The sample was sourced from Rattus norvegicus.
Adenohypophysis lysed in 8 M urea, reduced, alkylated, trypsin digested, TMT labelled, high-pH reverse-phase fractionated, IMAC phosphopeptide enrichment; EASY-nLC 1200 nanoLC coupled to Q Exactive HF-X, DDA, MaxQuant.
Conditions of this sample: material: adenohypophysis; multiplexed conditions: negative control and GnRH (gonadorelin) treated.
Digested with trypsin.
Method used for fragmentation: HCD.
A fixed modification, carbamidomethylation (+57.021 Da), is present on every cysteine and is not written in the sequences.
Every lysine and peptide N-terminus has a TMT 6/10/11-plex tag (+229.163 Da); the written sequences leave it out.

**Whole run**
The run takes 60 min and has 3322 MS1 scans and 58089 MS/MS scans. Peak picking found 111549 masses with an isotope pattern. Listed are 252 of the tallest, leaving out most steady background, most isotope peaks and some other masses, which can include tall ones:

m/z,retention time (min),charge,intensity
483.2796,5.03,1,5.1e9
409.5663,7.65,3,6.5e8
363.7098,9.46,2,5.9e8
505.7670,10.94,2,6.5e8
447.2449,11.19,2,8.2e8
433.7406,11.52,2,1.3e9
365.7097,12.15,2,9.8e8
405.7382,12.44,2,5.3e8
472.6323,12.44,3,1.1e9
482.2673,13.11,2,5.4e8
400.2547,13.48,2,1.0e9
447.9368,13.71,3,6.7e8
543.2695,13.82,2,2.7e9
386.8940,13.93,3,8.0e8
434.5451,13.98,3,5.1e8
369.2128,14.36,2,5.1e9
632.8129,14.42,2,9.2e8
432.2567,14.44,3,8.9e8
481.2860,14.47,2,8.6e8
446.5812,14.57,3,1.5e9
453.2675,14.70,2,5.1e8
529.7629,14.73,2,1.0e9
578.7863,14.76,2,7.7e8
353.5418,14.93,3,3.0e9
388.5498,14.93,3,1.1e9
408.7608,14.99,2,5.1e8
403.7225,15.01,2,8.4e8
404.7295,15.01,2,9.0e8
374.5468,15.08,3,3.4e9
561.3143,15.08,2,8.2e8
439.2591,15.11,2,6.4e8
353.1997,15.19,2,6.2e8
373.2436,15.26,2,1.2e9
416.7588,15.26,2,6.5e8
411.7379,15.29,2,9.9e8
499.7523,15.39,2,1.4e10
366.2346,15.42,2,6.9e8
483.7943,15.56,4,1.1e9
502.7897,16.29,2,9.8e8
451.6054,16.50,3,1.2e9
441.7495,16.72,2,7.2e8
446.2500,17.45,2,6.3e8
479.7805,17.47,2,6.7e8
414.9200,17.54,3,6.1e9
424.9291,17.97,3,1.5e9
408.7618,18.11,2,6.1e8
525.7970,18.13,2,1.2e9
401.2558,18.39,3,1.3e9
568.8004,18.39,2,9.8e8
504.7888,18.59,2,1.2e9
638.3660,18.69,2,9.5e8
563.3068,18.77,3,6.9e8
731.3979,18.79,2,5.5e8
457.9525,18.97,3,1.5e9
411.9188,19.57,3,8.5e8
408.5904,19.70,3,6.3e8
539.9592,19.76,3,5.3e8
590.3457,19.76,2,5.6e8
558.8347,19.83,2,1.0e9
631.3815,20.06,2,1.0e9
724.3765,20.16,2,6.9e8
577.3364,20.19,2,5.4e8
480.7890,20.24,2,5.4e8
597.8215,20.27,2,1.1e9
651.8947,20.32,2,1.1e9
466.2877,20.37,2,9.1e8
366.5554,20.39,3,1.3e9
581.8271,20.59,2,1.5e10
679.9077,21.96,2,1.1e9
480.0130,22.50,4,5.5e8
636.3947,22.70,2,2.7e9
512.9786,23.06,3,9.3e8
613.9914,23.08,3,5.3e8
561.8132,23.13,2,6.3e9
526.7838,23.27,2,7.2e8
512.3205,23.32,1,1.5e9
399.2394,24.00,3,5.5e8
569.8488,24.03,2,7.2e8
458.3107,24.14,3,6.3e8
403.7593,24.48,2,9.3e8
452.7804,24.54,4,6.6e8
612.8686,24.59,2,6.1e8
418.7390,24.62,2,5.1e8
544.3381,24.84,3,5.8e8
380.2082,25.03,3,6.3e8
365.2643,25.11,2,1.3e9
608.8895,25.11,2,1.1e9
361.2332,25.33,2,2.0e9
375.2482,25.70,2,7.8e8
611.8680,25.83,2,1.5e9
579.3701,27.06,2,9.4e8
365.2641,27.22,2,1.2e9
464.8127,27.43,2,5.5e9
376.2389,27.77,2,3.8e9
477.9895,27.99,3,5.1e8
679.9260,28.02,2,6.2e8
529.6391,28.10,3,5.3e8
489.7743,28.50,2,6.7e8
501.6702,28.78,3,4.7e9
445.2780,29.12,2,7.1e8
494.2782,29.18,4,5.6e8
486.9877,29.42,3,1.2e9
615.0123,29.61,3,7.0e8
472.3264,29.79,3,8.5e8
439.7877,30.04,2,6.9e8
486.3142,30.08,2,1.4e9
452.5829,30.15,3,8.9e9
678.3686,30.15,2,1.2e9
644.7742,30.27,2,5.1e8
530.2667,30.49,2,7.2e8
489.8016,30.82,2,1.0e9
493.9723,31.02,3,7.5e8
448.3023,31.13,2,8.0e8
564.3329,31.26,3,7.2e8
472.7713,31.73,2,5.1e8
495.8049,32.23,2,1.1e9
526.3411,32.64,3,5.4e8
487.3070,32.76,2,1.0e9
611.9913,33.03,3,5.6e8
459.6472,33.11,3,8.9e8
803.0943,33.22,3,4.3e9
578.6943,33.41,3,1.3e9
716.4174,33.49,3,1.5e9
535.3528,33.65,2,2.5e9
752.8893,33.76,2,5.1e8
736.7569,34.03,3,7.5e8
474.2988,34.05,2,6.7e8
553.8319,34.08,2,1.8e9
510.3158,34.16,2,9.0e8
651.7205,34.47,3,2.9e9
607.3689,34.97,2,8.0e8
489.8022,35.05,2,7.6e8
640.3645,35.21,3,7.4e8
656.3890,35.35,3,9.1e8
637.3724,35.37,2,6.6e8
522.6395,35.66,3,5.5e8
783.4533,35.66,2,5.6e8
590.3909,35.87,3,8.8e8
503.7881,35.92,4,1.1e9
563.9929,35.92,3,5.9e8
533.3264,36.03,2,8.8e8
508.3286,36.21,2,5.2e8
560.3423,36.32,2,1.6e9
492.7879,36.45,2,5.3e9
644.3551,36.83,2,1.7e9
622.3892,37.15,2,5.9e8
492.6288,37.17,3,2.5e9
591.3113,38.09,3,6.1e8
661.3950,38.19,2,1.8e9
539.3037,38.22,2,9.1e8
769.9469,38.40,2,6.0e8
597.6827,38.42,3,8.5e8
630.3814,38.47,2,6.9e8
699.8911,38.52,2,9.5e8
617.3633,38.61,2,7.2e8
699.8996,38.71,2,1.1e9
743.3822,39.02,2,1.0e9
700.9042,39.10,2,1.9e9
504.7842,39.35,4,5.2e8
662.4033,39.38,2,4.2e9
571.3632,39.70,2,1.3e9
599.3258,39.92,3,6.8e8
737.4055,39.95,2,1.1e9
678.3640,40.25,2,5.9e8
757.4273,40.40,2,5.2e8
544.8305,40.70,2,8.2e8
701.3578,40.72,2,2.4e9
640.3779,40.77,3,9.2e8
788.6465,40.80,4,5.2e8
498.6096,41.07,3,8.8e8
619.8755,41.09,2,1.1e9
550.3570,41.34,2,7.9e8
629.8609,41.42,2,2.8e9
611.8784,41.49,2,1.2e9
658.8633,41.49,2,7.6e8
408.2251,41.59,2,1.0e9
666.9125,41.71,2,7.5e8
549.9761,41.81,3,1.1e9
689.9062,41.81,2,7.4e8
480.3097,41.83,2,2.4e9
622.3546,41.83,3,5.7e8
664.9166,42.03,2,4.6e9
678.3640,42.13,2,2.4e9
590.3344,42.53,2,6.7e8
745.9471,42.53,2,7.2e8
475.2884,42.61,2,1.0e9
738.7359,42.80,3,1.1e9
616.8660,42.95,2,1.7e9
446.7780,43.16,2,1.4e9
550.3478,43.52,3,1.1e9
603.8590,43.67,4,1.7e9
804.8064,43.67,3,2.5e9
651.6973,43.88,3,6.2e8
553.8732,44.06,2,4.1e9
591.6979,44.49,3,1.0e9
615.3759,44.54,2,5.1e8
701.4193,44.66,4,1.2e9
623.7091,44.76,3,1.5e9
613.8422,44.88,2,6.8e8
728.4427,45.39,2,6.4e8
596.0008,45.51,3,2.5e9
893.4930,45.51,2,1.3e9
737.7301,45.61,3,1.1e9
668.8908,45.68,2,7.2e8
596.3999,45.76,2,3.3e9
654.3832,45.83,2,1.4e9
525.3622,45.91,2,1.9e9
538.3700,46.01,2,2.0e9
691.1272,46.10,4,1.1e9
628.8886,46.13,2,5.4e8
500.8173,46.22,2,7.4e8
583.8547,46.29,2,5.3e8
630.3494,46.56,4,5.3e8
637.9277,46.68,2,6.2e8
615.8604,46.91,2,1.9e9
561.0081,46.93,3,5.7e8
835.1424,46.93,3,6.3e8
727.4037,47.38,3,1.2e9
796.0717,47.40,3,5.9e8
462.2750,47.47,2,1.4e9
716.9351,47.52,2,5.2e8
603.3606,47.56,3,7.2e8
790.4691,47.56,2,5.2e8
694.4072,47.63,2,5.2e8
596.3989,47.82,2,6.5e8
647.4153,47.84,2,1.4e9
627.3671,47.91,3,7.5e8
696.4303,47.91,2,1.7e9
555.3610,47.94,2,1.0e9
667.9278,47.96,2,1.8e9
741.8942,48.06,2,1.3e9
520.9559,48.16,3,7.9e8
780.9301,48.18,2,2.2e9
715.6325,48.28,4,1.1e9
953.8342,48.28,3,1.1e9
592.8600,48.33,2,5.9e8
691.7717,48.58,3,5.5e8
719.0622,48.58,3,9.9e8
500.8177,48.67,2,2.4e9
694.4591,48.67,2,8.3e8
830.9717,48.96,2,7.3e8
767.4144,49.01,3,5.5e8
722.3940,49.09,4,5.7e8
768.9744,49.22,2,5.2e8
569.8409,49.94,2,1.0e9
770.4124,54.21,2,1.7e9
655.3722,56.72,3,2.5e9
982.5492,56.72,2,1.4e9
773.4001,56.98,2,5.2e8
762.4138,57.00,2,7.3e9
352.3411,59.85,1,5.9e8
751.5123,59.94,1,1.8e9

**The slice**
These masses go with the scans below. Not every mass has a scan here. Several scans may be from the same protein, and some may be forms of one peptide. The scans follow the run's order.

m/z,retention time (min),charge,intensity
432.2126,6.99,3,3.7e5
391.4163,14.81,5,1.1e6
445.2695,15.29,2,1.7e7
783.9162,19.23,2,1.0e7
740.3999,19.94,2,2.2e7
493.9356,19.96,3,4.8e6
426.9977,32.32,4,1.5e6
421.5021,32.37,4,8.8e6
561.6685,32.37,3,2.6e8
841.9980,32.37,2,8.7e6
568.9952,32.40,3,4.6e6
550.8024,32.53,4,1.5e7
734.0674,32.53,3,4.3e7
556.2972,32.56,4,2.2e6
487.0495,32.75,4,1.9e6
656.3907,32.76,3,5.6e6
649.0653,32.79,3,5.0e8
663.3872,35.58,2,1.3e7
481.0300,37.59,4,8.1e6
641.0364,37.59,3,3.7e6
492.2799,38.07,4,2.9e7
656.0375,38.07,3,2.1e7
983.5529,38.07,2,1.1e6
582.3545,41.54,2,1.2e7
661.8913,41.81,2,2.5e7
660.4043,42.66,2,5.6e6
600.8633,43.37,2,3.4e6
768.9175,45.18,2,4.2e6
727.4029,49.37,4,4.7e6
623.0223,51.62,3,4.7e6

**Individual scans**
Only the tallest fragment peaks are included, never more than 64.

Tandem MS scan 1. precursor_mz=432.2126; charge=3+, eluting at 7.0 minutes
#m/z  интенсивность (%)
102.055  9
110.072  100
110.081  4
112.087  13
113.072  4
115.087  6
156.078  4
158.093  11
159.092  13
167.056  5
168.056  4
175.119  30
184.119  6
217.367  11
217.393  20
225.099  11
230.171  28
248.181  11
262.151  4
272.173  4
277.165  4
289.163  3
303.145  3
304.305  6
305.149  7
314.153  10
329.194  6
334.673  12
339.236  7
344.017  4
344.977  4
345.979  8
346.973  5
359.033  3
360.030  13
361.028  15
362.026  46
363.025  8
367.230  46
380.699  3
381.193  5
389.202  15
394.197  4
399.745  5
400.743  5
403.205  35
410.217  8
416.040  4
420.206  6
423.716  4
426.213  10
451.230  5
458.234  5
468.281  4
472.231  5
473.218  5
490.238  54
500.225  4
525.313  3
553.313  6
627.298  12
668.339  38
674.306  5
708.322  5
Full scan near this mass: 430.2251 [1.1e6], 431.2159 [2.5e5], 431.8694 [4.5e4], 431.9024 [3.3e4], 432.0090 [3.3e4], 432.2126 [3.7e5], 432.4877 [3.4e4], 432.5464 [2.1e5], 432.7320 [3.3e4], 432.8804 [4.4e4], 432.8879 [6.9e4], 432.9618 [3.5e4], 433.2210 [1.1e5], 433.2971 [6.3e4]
Ions assigned: 175.119 is y1 | 289.163 is y2 | 403.205 is y4 | 490.238 is y5 | 627.298 is y6 | 314.153 is y6++ | 367.230 is b1 | 184.119 is b1++ | 553.313 is b2 | 668.339 is b3 | 334.673 is b3++ | 158.093 is y1-NH3 | 472.231 is y5-H2O | 305.149 is y6-H2O++ | 394.197 is b4-H2O++ | 339.236 is a1 | 525.313 is a2 | 426.213 is prec-H2O+++ | 225.099 is int(HS) | 110.072 is immonium H | 112.087 is immonium R-NH3 | 159.092 is immonium W | 230.171 is tag ion
Peptide candidates:
- HWDHSGGNR | confident, 99%

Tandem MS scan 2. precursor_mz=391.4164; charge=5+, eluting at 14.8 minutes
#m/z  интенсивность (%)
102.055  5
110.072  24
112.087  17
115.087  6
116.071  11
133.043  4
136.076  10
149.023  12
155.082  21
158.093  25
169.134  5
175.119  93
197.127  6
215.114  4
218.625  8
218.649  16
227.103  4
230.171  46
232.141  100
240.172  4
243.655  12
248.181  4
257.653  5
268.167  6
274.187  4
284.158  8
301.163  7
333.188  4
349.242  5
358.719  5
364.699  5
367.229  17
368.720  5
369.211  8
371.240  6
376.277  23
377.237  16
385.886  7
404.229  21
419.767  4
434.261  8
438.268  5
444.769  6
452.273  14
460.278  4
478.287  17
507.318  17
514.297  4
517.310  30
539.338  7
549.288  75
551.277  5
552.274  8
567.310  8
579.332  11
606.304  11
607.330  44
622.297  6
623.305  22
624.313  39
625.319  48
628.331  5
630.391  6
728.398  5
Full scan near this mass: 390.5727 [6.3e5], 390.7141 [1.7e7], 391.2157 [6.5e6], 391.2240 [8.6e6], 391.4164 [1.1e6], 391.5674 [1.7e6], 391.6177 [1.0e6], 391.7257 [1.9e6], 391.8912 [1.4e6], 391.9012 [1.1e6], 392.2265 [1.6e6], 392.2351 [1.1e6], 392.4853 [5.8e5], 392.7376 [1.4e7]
Ions assigned: 175.119 is y1 | 274.187 is y2 | 371.240 is y3 | 444.769 is y5++ | 377.237 is b1 | 514.297 is b2 | 257.653 is b2++ | 158.093 is y1-NH3 | 349.242 is a1 | 102.055 is immonium E | 110.072 is immonium H | 112.087 is immonium R-NH3 | 133.043 is immonium C(cam) | 230.171 is tag ion
Peptide candidates:
- FHSPETHCKPVR | confident, 99%

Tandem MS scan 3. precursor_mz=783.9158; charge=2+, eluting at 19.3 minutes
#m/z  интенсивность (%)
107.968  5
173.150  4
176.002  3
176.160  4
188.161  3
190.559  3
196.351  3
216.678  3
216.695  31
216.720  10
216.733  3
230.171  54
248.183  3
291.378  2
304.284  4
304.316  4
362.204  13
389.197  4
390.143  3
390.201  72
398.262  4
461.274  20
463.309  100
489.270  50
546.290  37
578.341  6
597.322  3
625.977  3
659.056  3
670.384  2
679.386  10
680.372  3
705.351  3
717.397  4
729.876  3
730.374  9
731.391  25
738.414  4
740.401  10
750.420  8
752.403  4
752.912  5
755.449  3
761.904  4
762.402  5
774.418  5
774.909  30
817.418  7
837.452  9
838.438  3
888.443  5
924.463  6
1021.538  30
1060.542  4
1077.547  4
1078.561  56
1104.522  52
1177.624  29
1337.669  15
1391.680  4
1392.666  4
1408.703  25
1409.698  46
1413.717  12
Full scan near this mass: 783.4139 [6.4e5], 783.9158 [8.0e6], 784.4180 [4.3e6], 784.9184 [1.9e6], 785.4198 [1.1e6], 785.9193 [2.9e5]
Ions assigned: 463.309 is y2 | 578.341 is y3 | 679.386 is y4 | 750.420 is y5 | 837.452 is y6 | 1021.538 is y8 | 1078.561 is y9 | 1177.624 is y10 | 390.201 is b1 | 489.270 is b2 | 546.290 is b3 | 730.374 is b5 | 817.418 is b6 | 888.443 is b7 | 1104.522 is b9 | 731.391 is b10++ | 1060.542 is y9-H2O | 362.204 is a1 | 461.274 is a2 | 774.909 is prec-H2O++ | 230.171 is tag ion
Peptide candidates:
- CVGPSSATDKS | confident, 99%

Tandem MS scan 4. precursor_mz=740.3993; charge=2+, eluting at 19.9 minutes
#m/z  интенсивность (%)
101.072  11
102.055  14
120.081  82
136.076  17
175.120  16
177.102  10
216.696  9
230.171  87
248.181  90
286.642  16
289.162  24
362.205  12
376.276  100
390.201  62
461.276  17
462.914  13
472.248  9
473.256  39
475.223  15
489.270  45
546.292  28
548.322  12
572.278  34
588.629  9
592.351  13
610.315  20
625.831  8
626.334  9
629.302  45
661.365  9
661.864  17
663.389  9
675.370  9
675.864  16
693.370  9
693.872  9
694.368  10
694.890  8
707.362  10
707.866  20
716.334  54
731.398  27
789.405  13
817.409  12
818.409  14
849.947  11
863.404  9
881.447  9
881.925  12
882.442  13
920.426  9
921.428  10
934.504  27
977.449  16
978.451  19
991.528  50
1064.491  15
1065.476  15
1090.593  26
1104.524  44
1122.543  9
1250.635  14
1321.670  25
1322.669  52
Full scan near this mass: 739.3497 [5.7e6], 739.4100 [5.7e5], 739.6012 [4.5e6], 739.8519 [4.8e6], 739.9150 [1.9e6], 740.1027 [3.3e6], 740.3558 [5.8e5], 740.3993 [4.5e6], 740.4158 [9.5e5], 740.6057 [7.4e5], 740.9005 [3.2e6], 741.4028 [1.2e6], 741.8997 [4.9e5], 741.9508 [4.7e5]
Relative to scan 3, the neutral mass is about 87.03 Da lighter. Shared peaks include scan 3's b1, b2, b3, b6 and b9. Shifted by that mass: scan 3's y2 to 376.276 (y1 here), y4 to 592.351 (y3 here), y5 to 663.389 (y4 here), y8 to 934.504 (y7 here), y9 to 991.528 (y8 here).
Ions assigned: 376.276 is y1 | 592.351 is y3 | 663.389 is y4 | 934.504 is y7 | 991.528 is y8 | 1090.593 is y9 | 390.201 is b1 | 489.270 is b2 | 546.292 is b3 | 817.409 is b6 | 1104.524 is b9 | 362.205 is a1 | 461.276 is a2 | 731.398 is prec-H2O++ | 230.171 is tag ion
Peptide candidates:
- CVGPSSATDK | confident, 99%

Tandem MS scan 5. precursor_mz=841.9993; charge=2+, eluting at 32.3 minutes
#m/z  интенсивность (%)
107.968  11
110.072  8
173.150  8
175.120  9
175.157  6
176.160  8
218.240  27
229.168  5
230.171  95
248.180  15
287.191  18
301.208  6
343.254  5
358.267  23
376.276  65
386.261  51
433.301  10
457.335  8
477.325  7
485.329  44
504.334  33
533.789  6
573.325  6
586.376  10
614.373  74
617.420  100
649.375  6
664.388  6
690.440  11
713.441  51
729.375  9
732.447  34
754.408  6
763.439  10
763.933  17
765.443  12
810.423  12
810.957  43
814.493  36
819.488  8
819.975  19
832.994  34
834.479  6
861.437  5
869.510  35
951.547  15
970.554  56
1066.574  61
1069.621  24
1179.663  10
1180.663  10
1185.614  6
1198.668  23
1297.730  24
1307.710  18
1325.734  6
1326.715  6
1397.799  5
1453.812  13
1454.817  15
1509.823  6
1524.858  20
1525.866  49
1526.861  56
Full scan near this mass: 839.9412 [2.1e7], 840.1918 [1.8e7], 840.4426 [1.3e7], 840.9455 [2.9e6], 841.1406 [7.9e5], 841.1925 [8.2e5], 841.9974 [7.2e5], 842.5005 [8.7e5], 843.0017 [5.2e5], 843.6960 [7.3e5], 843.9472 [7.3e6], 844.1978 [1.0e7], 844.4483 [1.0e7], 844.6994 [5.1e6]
Ions assigned: 376.276 is y1 | 504.334 is y2 | 617.420 is y3 | 732.447 is y4 | 869.510 is y5 | 970.554 is y6 | 1069.621 is y7 | 1198.668 is y8 | 1297.730 is y9 | 649.375 is y9++ | 287.191 is b1 | 386.261 is b2 | 485.329 is b3 | 614.373 is b4 | 713.441 is b5 | 814.493 is b6 | 951.547 is b7 | 1066.574 is b8 | 533.789 is b8++ | 1179.663 is b9 | 1307.710 is b10 | 1180.663 is y8-H2O | 358.267 is a2 | 457.335 is a3 | 586.376 is a4 | 832.994 is prec-H2O++ | 110.072 is immonium H | 230.171 is tag ion
Peptide candidates:
- GVVEVTHDLQK | confident, 99%

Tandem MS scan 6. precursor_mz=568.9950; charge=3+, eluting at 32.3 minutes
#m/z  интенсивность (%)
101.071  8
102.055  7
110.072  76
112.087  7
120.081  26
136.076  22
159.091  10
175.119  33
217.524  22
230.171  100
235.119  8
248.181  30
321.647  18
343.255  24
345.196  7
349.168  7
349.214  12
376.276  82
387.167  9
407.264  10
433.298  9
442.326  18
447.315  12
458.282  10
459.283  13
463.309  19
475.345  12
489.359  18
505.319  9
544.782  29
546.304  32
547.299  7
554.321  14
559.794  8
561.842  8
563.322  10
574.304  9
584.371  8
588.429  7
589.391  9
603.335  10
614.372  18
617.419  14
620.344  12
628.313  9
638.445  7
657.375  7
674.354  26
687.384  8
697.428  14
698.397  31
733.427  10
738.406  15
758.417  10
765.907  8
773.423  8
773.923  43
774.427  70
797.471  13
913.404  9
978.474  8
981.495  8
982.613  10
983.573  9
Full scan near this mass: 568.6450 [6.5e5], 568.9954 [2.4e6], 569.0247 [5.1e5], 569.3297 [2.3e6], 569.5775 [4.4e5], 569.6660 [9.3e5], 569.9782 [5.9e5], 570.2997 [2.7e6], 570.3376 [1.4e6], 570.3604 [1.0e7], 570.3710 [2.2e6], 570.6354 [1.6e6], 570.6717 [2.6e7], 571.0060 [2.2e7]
Ions assigned: none made
Peptide candidates: unidentified

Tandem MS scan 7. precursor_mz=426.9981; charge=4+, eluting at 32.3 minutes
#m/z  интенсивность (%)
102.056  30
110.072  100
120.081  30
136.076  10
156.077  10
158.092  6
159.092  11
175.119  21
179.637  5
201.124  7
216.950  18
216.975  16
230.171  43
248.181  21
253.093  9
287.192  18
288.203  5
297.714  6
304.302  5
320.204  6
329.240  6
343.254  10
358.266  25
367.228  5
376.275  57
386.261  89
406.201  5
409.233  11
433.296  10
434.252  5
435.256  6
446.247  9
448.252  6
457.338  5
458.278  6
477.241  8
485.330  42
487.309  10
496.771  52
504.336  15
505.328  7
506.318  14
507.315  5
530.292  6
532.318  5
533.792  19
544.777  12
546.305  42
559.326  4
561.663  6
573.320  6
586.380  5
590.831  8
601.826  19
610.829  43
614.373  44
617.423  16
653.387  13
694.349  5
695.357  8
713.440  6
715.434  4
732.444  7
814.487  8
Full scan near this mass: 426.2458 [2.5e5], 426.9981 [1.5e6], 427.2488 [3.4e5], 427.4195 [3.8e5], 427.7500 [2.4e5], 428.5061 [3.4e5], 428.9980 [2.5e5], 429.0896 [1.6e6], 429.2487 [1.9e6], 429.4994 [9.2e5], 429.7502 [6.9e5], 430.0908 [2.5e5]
Compared with scan 5, the neutral mass is about 21.98 Da heavier. Shared peaks include that scan's b2, b3, b4, b5, b6, y1, y2 and y3. Moved by the same mass, divided by the ion's charge: scan 5's b8++ to 544.777.
Ions assigned: 376.275 is y1 | 504.336 is y2 | 617.423 is y3 | 446.247 is y5++ | 496.771 is y6++ | 546.305 is y7++ | 610.829 is y8++ | 287.192 is b1 | 386.261 is b2 | 485.330 is b3 | 614.373 is b4 | 713.440 is b5 | 814.487 is b6 | 544.777 is b8++ | 487.309 is y2-NH3 | 601.826 is y8-H2O++ | 358.266 is a2 | 457.338 is a3 | 586.380 is a4 | 201.124 is int(VT) | 102.056 is immonium E | 110.072 is immonium H | 230.171 is tag ion
Peptide candidates:
- GVVEVTHDLQK and a sodium ion in place of a proton (+21.982 Da), position not fixed by the fragments | probable, 90%

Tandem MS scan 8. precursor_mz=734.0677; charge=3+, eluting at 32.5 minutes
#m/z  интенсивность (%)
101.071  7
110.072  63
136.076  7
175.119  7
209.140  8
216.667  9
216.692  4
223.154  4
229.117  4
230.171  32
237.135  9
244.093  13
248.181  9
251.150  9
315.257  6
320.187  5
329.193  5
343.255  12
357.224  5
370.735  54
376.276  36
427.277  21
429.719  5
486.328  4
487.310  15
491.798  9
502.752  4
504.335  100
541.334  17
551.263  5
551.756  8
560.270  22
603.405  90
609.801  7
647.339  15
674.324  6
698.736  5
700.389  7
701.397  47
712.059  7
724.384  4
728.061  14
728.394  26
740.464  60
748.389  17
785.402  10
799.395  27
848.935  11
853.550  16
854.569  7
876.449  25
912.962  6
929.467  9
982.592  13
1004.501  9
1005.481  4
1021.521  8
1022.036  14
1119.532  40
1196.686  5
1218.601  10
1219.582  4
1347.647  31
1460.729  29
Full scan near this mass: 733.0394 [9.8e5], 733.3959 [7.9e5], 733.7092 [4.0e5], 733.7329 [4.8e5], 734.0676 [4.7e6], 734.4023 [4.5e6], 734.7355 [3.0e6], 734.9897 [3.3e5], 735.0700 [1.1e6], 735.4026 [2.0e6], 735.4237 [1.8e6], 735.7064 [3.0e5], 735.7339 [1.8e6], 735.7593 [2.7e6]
Ions assigned: 376.276 is y1 | 504.335 is y2 | 603.405 is y3 | 740.464 is y4 | 370.735 is y4++ | 853.550 is y5 | 427.277 is y5++ | 982.592 is y6 | 491.798 is y6++ | 541.334 is y7++ | 1196.686 is y8 | 929.467 is y14++ | 343.255 is b1 | 487.310 is b3 | 647.339 is b4 | 748.389 is b5 | 876.449 is b6 | 1004.501 is b7 | 1119.532 is b8 | 1218.601 is b9 | 1347.647 is b10 | 1460.729 is b11 | 799.395 is b12++ | 848.935 is b13++ | 912.962 is b14++ | 486.328 is y2-H2O | 315.257 is a1 | 728.061 is prec-H2O+++ | 728.394 is prec-NH3+++ | 209.140 is int(HV-CO) | 223.154 is int(LH-CO) | 229.117 is int(VE) | 237.135 is int(HV) | 244.093 is int(QD) | 251.150 is int(LH) | 101.071 is immonium Q | 110.072 is immonium H | 230.171 is tag ion
Peptide candidates:
- IGSCTQQDVELHVQK | confident, 99%

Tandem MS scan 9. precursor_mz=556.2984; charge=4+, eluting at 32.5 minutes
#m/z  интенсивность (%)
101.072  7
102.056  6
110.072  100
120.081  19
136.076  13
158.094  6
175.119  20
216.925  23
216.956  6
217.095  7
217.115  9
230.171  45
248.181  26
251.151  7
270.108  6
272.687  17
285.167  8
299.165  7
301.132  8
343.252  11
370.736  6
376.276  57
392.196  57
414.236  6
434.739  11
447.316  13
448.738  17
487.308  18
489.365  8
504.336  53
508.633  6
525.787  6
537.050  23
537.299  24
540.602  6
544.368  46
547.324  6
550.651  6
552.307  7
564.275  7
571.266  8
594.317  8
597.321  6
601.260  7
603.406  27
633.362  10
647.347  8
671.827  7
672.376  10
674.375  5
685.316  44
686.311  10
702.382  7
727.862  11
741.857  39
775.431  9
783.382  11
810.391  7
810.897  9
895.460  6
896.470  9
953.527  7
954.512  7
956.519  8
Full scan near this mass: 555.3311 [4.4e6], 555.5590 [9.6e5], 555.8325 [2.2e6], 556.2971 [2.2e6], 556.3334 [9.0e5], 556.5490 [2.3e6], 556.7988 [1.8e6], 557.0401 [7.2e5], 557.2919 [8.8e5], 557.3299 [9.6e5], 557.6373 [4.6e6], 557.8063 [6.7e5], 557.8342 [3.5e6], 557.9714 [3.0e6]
Relative to scan 8, this peptide measures about 21.98 Da heavier. Recurring here: that scan's b1, b3, b4, y1, y2, y3 and y4++. Moved by the same mass, divided by the ion's charge: that scan's b12++ to 810.391.
Ions assigned: 376.276 is y1 | 504.336 is y2 | 603.406 is y3 | 370.736 is y4++ | 343.252 is b1 | 487.308 is b3 | 647.347 is b4 | 810.391 is b12++ | 101.072 is immonium Q | 102.056 is immonium E | 110.072 is immonium H | 230.171 is tag ion | 810.897 is b12++ isotope
Peptide candidates:
- IGSCTQQDVELHVQK with a sodium ion in place of a proton (+21.982 Da); the site is not settled | probable, 90%

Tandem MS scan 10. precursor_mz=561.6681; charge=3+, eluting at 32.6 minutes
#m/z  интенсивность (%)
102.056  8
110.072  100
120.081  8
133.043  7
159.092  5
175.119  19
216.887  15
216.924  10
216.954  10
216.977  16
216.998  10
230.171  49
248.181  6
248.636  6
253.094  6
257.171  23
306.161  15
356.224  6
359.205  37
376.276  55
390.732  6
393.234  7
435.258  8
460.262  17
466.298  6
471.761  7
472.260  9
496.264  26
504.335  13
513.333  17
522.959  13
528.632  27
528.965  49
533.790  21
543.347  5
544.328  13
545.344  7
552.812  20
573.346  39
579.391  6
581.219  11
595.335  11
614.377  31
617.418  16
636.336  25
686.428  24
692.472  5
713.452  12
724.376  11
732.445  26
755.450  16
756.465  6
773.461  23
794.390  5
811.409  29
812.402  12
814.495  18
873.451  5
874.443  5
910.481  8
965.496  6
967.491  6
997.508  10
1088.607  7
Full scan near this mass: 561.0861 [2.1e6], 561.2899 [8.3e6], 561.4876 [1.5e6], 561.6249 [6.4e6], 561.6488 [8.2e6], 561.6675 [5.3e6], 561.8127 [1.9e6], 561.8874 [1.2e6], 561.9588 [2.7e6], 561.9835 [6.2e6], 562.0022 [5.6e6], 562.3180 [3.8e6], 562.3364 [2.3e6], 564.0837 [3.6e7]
The same neutral mass as scan 5, at another charge and at about the same time. The peaks in common include that scan's b4, b5, b6, b8++, y1, y2, y3 and y4.
Ions assigned: 376.276 is y1 | 504.335 is y2 | 617.418 is y3 | 732.445 is y4 | 435.258 is y5++ | 614.377 is b4 | 713.452 is b5 | 814.495 is b6 | 533.790 is b8++ | 102.056 is immonium E | 110.072 is immonium H | 230.171 is tag ion
Peptide candidates:
- GVVEVTHDLQK | confident, 99%

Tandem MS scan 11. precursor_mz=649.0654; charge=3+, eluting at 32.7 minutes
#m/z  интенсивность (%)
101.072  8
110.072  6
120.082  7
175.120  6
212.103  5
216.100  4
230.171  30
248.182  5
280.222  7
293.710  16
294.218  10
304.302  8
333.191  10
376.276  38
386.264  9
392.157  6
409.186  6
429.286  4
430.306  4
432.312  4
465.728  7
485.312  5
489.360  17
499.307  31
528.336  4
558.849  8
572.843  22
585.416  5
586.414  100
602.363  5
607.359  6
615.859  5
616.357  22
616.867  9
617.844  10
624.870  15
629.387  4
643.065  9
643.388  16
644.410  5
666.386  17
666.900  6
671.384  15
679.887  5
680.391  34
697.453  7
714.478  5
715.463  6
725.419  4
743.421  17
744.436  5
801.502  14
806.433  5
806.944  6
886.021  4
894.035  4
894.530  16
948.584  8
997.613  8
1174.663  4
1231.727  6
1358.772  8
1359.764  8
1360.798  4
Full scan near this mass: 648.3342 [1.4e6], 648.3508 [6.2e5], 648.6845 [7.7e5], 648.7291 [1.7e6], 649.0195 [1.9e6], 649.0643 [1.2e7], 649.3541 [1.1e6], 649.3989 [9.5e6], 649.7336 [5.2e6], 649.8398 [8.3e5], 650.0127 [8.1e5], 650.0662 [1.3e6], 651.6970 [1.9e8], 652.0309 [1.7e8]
Ions assigned: 376.276 is y1 | 489.360 is y2 | 586.414 is y3 | 293.710 is y3++ | 714.478 is y4 | 801.502 is y5 | 948.584 is y6 | 1174.663 is y8 | 1358.772 is y10 | 679.887 is y10++ | 294.218 is b1++ | 386.264 is b3++ | 997.613 is b5 | 499.307 is b5++ | 572.843 is b6++ | 1231.727 is b7 | 616.357 is b7++ | 1359.764 is b8 | 680.391 is b8++ | 697.453 is y4-NH3 | 607.359 is b7-H2O++ | 671.384 is b8-H2O++ | 643.065 is prec-H2O+++ | 643.388 is prec-NH3+++ | 216.100 is int(SQ) | 101.072 is immonium Q | 120.082 is immonium F | 230.171 is tag ion
Peptide candidates:
- KPSPEFSQPLK | confident, 99%

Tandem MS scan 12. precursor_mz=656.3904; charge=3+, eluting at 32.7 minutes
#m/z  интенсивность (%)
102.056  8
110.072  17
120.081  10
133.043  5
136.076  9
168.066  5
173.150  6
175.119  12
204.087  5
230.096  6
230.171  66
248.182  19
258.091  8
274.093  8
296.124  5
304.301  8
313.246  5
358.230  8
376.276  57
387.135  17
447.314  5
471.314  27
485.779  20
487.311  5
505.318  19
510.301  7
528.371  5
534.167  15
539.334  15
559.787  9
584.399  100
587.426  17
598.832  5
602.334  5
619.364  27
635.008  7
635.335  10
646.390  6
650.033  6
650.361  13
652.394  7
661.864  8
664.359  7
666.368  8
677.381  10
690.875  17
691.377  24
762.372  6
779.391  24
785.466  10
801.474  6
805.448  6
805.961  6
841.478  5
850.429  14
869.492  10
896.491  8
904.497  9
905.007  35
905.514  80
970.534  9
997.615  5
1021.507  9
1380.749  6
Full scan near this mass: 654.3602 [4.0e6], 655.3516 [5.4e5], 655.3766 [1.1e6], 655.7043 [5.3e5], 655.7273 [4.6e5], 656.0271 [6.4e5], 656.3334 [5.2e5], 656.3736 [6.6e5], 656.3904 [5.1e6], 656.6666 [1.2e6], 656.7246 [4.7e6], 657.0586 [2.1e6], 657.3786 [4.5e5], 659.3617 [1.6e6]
Ions assigned: none made
Peptide candidates: unassigned

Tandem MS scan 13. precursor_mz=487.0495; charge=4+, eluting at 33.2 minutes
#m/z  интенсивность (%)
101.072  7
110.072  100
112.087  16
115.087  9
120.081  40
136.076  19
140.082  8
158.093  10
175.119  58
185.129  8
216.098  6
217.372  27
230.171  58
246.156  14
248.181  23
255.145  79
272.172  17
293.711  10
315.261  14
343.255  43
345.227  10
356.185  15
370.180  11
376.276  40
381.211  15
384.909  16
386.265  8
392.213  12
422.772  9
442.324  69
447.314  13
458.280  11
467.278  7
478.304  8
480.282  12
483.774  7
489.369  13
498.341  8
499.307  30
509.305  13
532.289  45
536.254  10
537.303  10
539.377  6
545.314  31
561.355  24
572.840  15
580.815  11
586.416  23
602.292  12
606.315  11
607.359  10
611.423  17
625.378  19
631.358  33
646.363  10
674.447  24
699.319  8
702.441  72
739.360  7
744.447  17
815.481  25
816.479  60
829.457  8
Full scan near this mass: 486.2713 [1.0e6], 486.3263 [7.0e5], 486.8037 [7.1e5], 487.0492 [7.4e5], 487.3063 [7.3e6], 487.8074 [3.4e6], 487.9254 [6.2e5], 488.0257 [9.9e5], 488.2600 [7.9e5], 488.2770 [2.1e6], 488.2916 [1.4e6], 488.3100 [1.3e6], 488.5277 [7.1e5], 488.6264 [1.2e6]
The same neutral mass as scan 11, at another charge. Shared peaks include that scan's b3++, b5++, b6++, y1, y2, y3 and y3++.
Ions assigned: 376.276 is y1 | 489.369 is y2 | 586.416 is y3 | 293.711 is y3++ | 631.358 is y9++ | 386.265 is b3++ | 499.307 is b5++ | 572.840 is b6++ | 607.359 is b7-H2O++ | 101.072 is immonium Q | 120.081 is immonium F | 230.171 is tag ion
Peptide candidates:
- KPSPEFSQPLK | confident, 98%

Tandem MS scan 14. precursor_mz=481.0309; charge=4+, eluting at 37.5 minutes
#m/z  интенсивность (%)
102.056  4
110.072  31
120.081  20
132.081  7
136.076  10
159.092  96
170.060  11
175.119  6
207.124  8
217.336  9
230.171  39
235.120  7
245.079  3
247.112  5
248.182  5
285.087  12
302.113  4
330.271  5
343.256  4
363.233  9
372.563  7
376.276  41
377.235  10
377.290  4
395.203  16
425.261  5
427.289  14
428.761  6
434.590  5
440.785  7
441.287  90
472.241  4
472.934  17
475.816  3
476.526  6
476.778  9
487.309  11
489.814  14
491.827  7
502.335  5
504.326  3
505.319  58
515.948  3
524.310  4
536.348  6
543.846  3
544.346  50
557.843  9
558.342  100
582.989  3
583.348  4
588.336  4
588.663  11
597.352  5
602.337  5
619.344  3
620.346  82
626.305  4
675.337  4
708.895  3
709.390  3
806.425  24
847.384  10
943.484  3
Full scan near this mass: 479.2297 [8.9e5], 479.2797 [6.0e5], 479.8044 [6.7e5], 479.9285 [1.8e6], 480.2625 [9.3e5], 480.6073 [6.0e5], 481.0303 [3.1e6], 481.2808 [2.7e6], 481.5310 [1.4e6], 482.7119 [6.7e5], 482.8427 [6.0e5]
Ions assigned: 376.276 is y1 | 505.319 is y2 | 620.346 is y3 | 806.425 is y4 | 943.484 is y5 | 472.241 is y5++ | 377.235 is b1 | 524.310 is b2 | 441.287 is b3++ | 489.814 is b4++ | 558.342 is b5++ | 372.563 is b5+++ | 434.590 is b6+++ | 708.895 is b7++ | 472.934 is b7+++ | 515.948 is b8+++ | 487.309 is y2-H2O | 602.337 is y3-H2O | 395.203 is y4-NH3++ | 476.526 is prec-H2O++++ | 476.778 is prec-NH3++++ | 207.124 is int(PH-CO) | 235.120 is int(PH) | 245.079 is int(DE) | 302.113 is int(WD) | 102.056 is immonium E | 110.072 is immonium H | 120.081 is immonium F | 159.092 is immonium W | 230.171 is tag ion
Peptide candidates:
- FFKPHWDEK | confident, 99%

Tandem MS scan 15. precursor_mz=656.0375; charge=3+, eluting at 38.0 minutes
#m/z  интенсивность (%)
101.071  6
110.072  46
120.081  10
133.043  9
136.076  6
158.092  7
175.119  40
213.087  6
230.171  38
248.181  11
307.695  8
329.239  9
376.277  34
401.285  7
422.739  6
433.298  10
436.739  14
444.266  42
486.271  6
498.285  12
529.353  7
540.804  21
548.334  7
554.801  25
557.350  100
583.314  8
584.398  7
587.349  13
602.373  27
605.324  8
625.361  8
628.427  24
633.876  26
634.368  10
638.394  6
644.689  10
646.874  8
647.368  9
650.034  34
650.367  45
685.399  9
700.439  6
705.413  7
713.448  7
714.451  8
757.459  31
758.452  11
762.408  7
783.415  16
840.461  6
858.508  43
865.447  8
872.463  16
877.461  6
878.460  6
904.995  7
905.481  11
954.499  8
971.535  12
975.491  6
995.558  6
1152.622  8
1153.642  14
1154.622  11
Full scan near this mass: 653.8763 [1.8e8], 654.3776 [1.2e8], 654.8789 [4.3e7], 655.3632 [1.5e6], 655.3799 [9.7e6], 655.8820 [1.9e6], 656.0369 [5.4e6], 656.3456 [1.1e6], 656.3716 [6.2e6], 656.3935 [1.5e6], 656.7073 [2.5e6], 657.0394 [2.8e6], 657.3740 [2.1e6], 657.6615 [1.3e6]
Ions assigned: 175.119 is y1 | 401.285 is y3 | 587.349 is y5 | 700.439 is y6 | 757.459 is y7 | 858.508 is y8 | 995.558 is y9 | 498.285 is y9++ | 307.695 is b3++ | 872.463 is b5 | 436.739 is b5++ | 971.535 is b6 | 486.271 is b6++ | 554.801 is b7++ | 605.324 is b8++ | 783.415 is b12++ | 158.092 is y1-NH3 | 954.499 is b6-NH3 | 650.034 is prec-H2O+++ | 650.367 is prec-NH3+++ | 110.072 is immonium H | 230.171 is tag ion
Peptide candidates:
- LRDEEVHTGLGELLR | confident, 99%

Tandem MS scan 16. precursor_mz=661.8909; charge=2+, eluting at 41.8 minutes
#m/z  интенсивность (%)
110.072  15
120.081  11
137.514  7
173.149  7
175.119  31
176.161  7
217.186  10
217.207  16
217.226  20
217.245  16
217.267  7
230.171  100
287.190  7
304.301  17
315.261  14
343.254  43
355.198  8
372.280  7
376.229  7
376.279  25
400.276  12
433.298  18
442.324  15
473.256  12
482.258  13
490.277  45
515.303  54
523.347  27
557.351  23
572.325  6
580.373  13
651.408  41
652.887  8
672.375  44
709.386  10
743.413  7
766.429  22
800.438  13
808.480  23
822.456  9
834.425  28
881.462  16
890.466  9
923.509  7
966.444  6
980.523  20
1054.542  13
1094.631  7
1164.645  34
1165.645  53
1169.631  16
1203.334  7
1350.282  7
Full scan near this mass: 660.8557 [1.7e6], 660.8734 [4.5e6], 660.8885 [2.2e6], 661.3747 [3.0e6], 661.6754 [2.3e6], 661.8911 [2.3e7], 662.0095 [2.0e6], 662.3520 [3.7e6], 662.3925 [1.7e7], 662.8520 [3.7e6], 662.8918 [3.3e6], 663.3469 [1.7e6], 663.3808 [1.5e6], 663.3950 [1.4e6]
Ions assigned: 376.279 is y1 | 433.298 is y2 | 580.373 is y3 | 651.408 is y4 | 766.429 is y5 | 881.462 is y6 | 980.523 is y7 | 343.254 is b1 | 442.324 is b2 | 557.351 is b3 | 672.375 is b4 | 743.413 is b5 | 890.466 is b6 | 482.258 is y7-NH3++ | 315.261 is a1 | 652.887 is prec-H2O++ | 120.081 is immonium F | 230.171 is tag ion
Peptide candidates:
- LVDDAFGK | confident, 99%

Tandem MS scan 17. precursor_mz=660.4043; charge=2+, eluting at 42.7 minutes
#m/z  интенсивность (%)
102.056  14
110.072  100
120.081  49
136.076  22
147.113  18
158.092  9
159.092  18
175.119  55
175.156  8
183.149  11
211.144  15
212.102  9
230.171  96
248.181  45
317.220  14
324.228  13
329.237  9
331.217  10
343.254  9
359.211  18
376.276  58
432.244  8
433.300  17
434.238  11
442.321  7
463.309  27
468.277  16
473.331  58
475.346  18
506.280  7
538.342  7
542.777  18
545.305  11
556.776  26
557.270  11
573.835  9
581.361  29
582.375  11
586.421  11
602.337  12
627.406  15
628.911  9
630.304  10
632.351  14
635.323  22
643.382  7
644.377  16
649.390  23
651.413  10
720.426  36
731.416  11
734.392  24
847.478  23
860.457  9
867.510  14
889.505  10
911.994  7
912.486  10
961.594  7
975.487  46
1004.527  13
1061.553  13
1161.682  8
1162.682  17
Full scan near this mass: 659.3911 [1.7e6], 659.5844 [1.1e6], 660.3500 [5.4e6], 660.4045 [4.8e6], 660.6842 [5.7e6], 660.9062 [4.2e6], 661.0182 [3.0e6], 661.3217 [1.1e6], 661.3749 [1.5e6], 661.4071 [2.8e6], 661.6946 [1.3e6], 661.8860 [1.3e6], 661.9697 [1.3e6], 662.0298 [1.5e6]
Ions assigned: 376.276 is y1 | 473.331 is y2 | 961.594 is y6 | 359.211 is b1 | 506.280 is b2 | 635.323 is b3 | 734.392 is b4 | 847.478 is b5 | 331.217 is a1 | 102.056 is immonium E | 120.081 is immonium F | 230.171 is tag ion
Peptide candidates:
- EFEVLPK | confident, 99%

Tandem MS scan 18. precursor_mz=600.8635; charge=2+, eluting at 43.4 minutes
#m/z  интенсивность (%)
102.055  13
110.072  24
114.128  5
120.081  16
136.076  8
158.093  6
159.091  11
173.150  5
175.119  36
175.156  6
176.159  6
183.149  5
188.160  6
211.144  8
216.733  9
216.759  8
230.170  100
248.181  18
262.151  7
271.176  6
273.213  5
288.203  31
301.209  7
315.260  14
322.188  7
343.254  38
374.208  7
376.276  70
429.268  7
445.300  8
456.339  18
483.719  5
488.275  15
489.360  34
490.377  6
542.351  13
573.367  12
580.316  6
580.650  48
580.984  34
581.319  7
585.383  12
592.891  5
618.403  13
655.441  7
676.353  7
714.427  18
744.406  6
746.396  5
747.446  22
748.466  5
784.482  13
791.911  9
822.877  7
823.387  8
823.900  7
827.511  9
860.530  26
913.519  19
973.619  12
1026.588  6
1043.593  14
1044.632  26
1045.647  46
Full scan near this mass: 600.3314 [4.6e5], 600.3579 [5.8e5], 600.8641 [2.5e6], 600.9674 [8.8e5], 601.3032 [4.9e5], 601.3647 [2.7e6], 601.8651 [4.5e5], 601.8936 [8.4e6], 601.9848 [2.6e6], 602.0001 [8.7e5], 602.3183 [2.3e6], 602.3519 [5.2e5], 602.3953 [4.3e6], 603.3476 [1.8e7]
Ions assigned: 175.119 is y1 | 288.203 is y2 | 301.209 is b1 | 429.268 is b2 | 542.351 is b3 | 655.441 is b4 | 784.482 is b5 | 913.519 is b6 | 1026.588 is b7 | 158.093 is y1-NH3 | 271.176 is y2-NH3 | 273.213 is a1 | 102.055 is immonium E | 230.170 is tag ion
Peptide candidates:
- AQLLEELR | confident, 99%

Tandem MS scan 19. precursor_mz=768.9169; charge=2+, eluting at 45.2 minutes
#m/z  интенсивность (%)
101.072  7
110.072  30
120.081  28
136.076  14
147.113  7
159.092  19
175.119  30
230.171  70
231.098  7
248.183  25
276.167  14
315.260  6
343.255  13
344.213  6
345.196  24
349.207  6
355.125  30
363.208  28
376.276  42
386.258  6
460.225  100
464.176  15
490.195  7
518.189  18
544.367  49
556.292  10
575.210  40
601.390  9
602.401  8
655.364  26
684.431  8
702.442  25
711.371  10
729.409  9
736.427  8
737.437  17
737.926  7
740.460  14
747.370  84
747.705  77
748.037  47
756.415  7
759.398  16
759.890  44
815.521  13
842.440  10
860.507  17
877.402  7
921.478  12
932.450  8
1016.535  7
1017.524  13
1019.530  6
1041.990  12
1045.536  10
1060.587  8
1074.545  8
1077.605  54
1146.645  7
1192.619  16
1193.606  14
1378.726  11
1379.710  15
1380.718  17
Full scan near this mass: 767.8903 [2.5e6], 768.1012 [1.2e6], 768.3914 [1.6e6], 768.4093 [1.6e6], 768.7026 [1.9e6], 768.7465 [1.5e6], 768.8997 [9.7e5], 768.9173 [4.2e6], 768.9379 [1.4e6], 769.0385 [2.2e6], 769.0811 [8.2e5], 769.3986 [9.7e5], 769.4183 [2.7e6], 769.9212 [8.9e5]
Ions assigned: 175.119 is y1 | 1077.605 is y10 | 345.196 is b1 | 460.225 is b2 | 932.450 is b7 | 1045.536 is b8 | 1192.619 is b9 | 1060.587 is y10-NH3 | 101.072 is immonium Q | 120.081 is immonium F | 230.171 is tag ion
Peptide candidates:
- DN(+0.98)QSGSLLFIGR | confident, 99%

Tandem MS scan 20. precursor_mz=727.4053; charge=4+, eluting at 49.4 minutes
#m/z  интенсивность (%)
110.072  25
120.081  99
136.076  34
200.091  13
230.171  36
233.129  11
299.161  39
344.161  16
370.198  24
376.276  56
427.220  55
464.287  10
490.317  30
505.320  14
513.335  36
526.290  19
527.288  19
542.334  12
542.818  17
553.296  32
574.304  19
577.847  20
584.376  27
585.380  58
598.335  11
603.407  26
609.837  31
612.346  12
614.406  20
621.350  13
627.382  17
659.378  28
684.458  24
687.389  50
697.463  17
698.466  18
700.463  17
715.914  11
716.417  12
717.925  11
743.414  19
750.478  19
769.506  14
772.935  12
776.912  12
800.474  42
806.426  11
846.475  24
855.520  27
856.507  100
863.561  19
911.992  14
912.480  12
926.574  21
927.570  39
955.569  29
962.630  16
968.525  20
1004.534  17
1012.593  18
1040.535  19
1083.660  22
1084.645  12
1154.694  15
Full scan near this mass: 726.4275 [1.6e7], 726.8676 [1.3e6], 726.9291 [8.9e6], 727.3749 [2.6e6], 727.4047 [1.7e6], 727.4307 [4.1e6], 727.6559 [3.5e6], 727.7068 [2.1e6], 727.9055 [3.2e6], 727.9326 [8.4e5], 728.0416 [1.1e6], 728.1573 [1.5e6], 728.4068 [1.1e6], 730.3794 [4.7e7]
Against scan 14, the neutral mass is about 985.50 Da heavier. Recurring here: that scan's y1, y2 and y4.
Ions assigned: 376.276 is y1 | 505.320 is y2 | 806.426 is y4 | 1040.535 is y6 | 772.935 is y8++ | 846.475 is y9++ | 911.992 is y10++ | 1004.534 is y12++ | 574.304 is b4 | 687.389 is b5 | 800.474 is b6 | 110.072 is immonium H | 120.081 is immonium F | 230.171 is tag ion
Peptide candidates:
- TDGALLVNAMFFKPHWDEK | confident, 99%
Probably mixed in: IEDGVPQHLVLFLGGK/3 at m/z 727.44, with 490.317 is y3 | 603.407 is y4 | 743.414 is b5 | 750.478 is y5 | 863.561 is y6 | 962.630 is y7 | 968.525 is b7

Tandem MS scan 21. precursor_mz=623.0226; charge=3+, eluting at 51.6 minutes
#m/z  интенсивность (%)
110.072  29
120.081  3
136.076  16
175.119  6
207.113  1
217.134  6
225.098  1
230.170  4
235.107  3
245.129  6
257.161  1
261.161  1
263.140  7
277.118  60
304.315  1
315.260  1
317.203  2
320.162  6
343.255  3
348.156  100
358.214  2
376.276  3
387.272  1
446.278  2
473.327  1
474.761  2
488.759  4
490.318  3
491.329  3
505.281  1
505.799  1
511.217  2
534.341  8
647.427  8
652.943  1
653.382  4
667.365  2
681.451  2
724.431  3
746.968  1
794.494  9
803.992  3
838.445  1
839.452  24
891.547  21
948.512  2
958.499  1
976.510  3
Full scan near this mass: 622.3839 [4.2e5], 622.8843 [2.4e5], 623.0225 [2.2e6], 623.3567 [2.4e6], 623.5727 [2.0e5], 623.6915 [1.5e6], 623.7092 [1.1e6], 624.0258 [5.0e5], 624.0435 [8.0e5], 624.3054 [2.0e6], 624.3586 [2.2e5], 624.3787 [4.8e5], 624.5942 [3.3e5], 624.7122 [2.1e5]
Ions assigned: 175.119 is y1 | 387.272 is y3 | 534.341 is y4 | 647.427 is y5 | 794.494 is y6 | 891.547 is y7 | 446.278 is y7++ | 343.255 is b1 | 653.382 is b3 | 724.431 is b4 | 839.452 is b5 | 976.510 is b6 | 488.759 is b6++ | 667.365 is b9++ | 257.161 is y2-NH3 | 958.499 is b6-H2O | 315.260 is a1 | 948.512 is a6 | 207.113 is int(YA-CO) | 217.134 is int(PF-CO) | 235.107 is int(YA) | 245.129 is int(PF) | 261.161 is int(FI) | 358.214 is int(PFI) | 505.281 is int(PFIF) | 110.072 is immonium H | 120.081 is immonium F | 136.076 is immonium Y | 230.170 is tag ion
Peptide candidates:
- LFYADHPFIFLVR | confident, 99%

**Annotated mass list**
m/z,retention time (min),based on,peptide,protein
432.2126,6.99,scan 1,HWDHSGGNR,Pnkd
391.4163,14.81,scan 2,FHSPETHCKPVR,Ankzf1
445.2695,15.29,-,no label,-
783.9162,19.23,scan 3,CVGPSSATDKS,Tmx1
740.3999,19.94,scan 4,CVGPSSATDK,Tmx1
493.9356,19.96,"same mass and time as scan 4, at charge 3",CVGPSSATDK,Tmx1
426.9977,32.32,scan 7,GVVEVTHDLQK with a sodium ion in place of a proton (+21.982 Da) (unlocalised),Serpinh1
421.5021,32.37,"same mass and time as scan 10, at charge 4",GVVEVTHDLQK,Serpinh1
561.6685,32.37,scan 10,GVVEVTHDLQK,Serpinh1
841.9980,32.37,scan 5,GVVEVTHDLQK,Serpinh1
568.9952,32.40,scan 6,no label,-
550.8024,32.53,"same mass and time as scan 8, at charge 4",IGSCTQQDVELHVQK,Dars1
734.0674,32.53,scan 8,IGSCTQQDVELHVQK,Dars1
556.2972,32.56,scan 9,IGSCTQQDVELHVQK + a sodium ion in place of a proton (+21.982 Da) (site open),Dars1
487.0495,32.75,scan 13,KPSPEFSQPLK,Tmx1
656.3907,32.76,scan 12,no label,-
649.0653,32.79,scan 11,KPSPEFSQPLK,Tmx1
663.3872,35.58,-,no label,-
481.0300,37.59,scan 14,FFKPHWDEK,Serpinh1
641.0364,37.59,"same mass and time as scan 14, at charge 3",FFKPHWDEK,Serpinh1
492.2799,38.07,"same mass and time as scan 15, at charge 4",LRDEEVHTGLGELLR,a variant or close relative of Serpinh1
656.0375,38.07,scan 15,LRDEEVHTGLGELLR,a variant or close relative of Serpinh1
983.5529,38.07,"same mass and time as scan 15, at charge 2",LRDEEVHTGLGELLR,a variant or close relative of Serpinh1
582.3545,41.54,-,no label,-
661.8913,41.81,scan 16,LVDDAFGK,Ints4
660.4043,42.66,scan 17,EFEVLPK,Ankzf1
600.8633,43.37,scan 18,AQLLEELR,Pnkd
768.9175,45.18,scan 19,DN(+0.98)QSGSLLFIGR,Serpinh1
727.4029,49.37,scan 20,TDGALLVNAMFFKPHWDEK,Serpinh1
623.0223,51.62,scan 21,LFYADHPFIFLVR,Serpinh1

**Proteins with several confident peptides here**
- Scans 1 and 18: 2 peptides of PNKD metallo-beta-lactamase domain containing (Pnkd, D3ZXB0). These scans cover residues 213-221 and 408-415 of its 424 residues.
- Scans 2 and 17: 2 peptides of tRNA endonuclease ANKZF1 (Ankzf1, Q66H85). These scans cover residues 357-368 and 427-433 of its 722 residues.
- Scans 3, 4, 11 and 13: 3 peptides of Thioredoxin-related transmembrane protein 1 (Tmx1, A0A8I6A1Z5). These scans cover residues 291-301 and 338-348 of its 348 residues.
- Scans 5, 7, 10, 14, 15, 19, 20 and 21: 6 peptides of Serpin H1 (Serpinh1, P29457) or of its close relatives.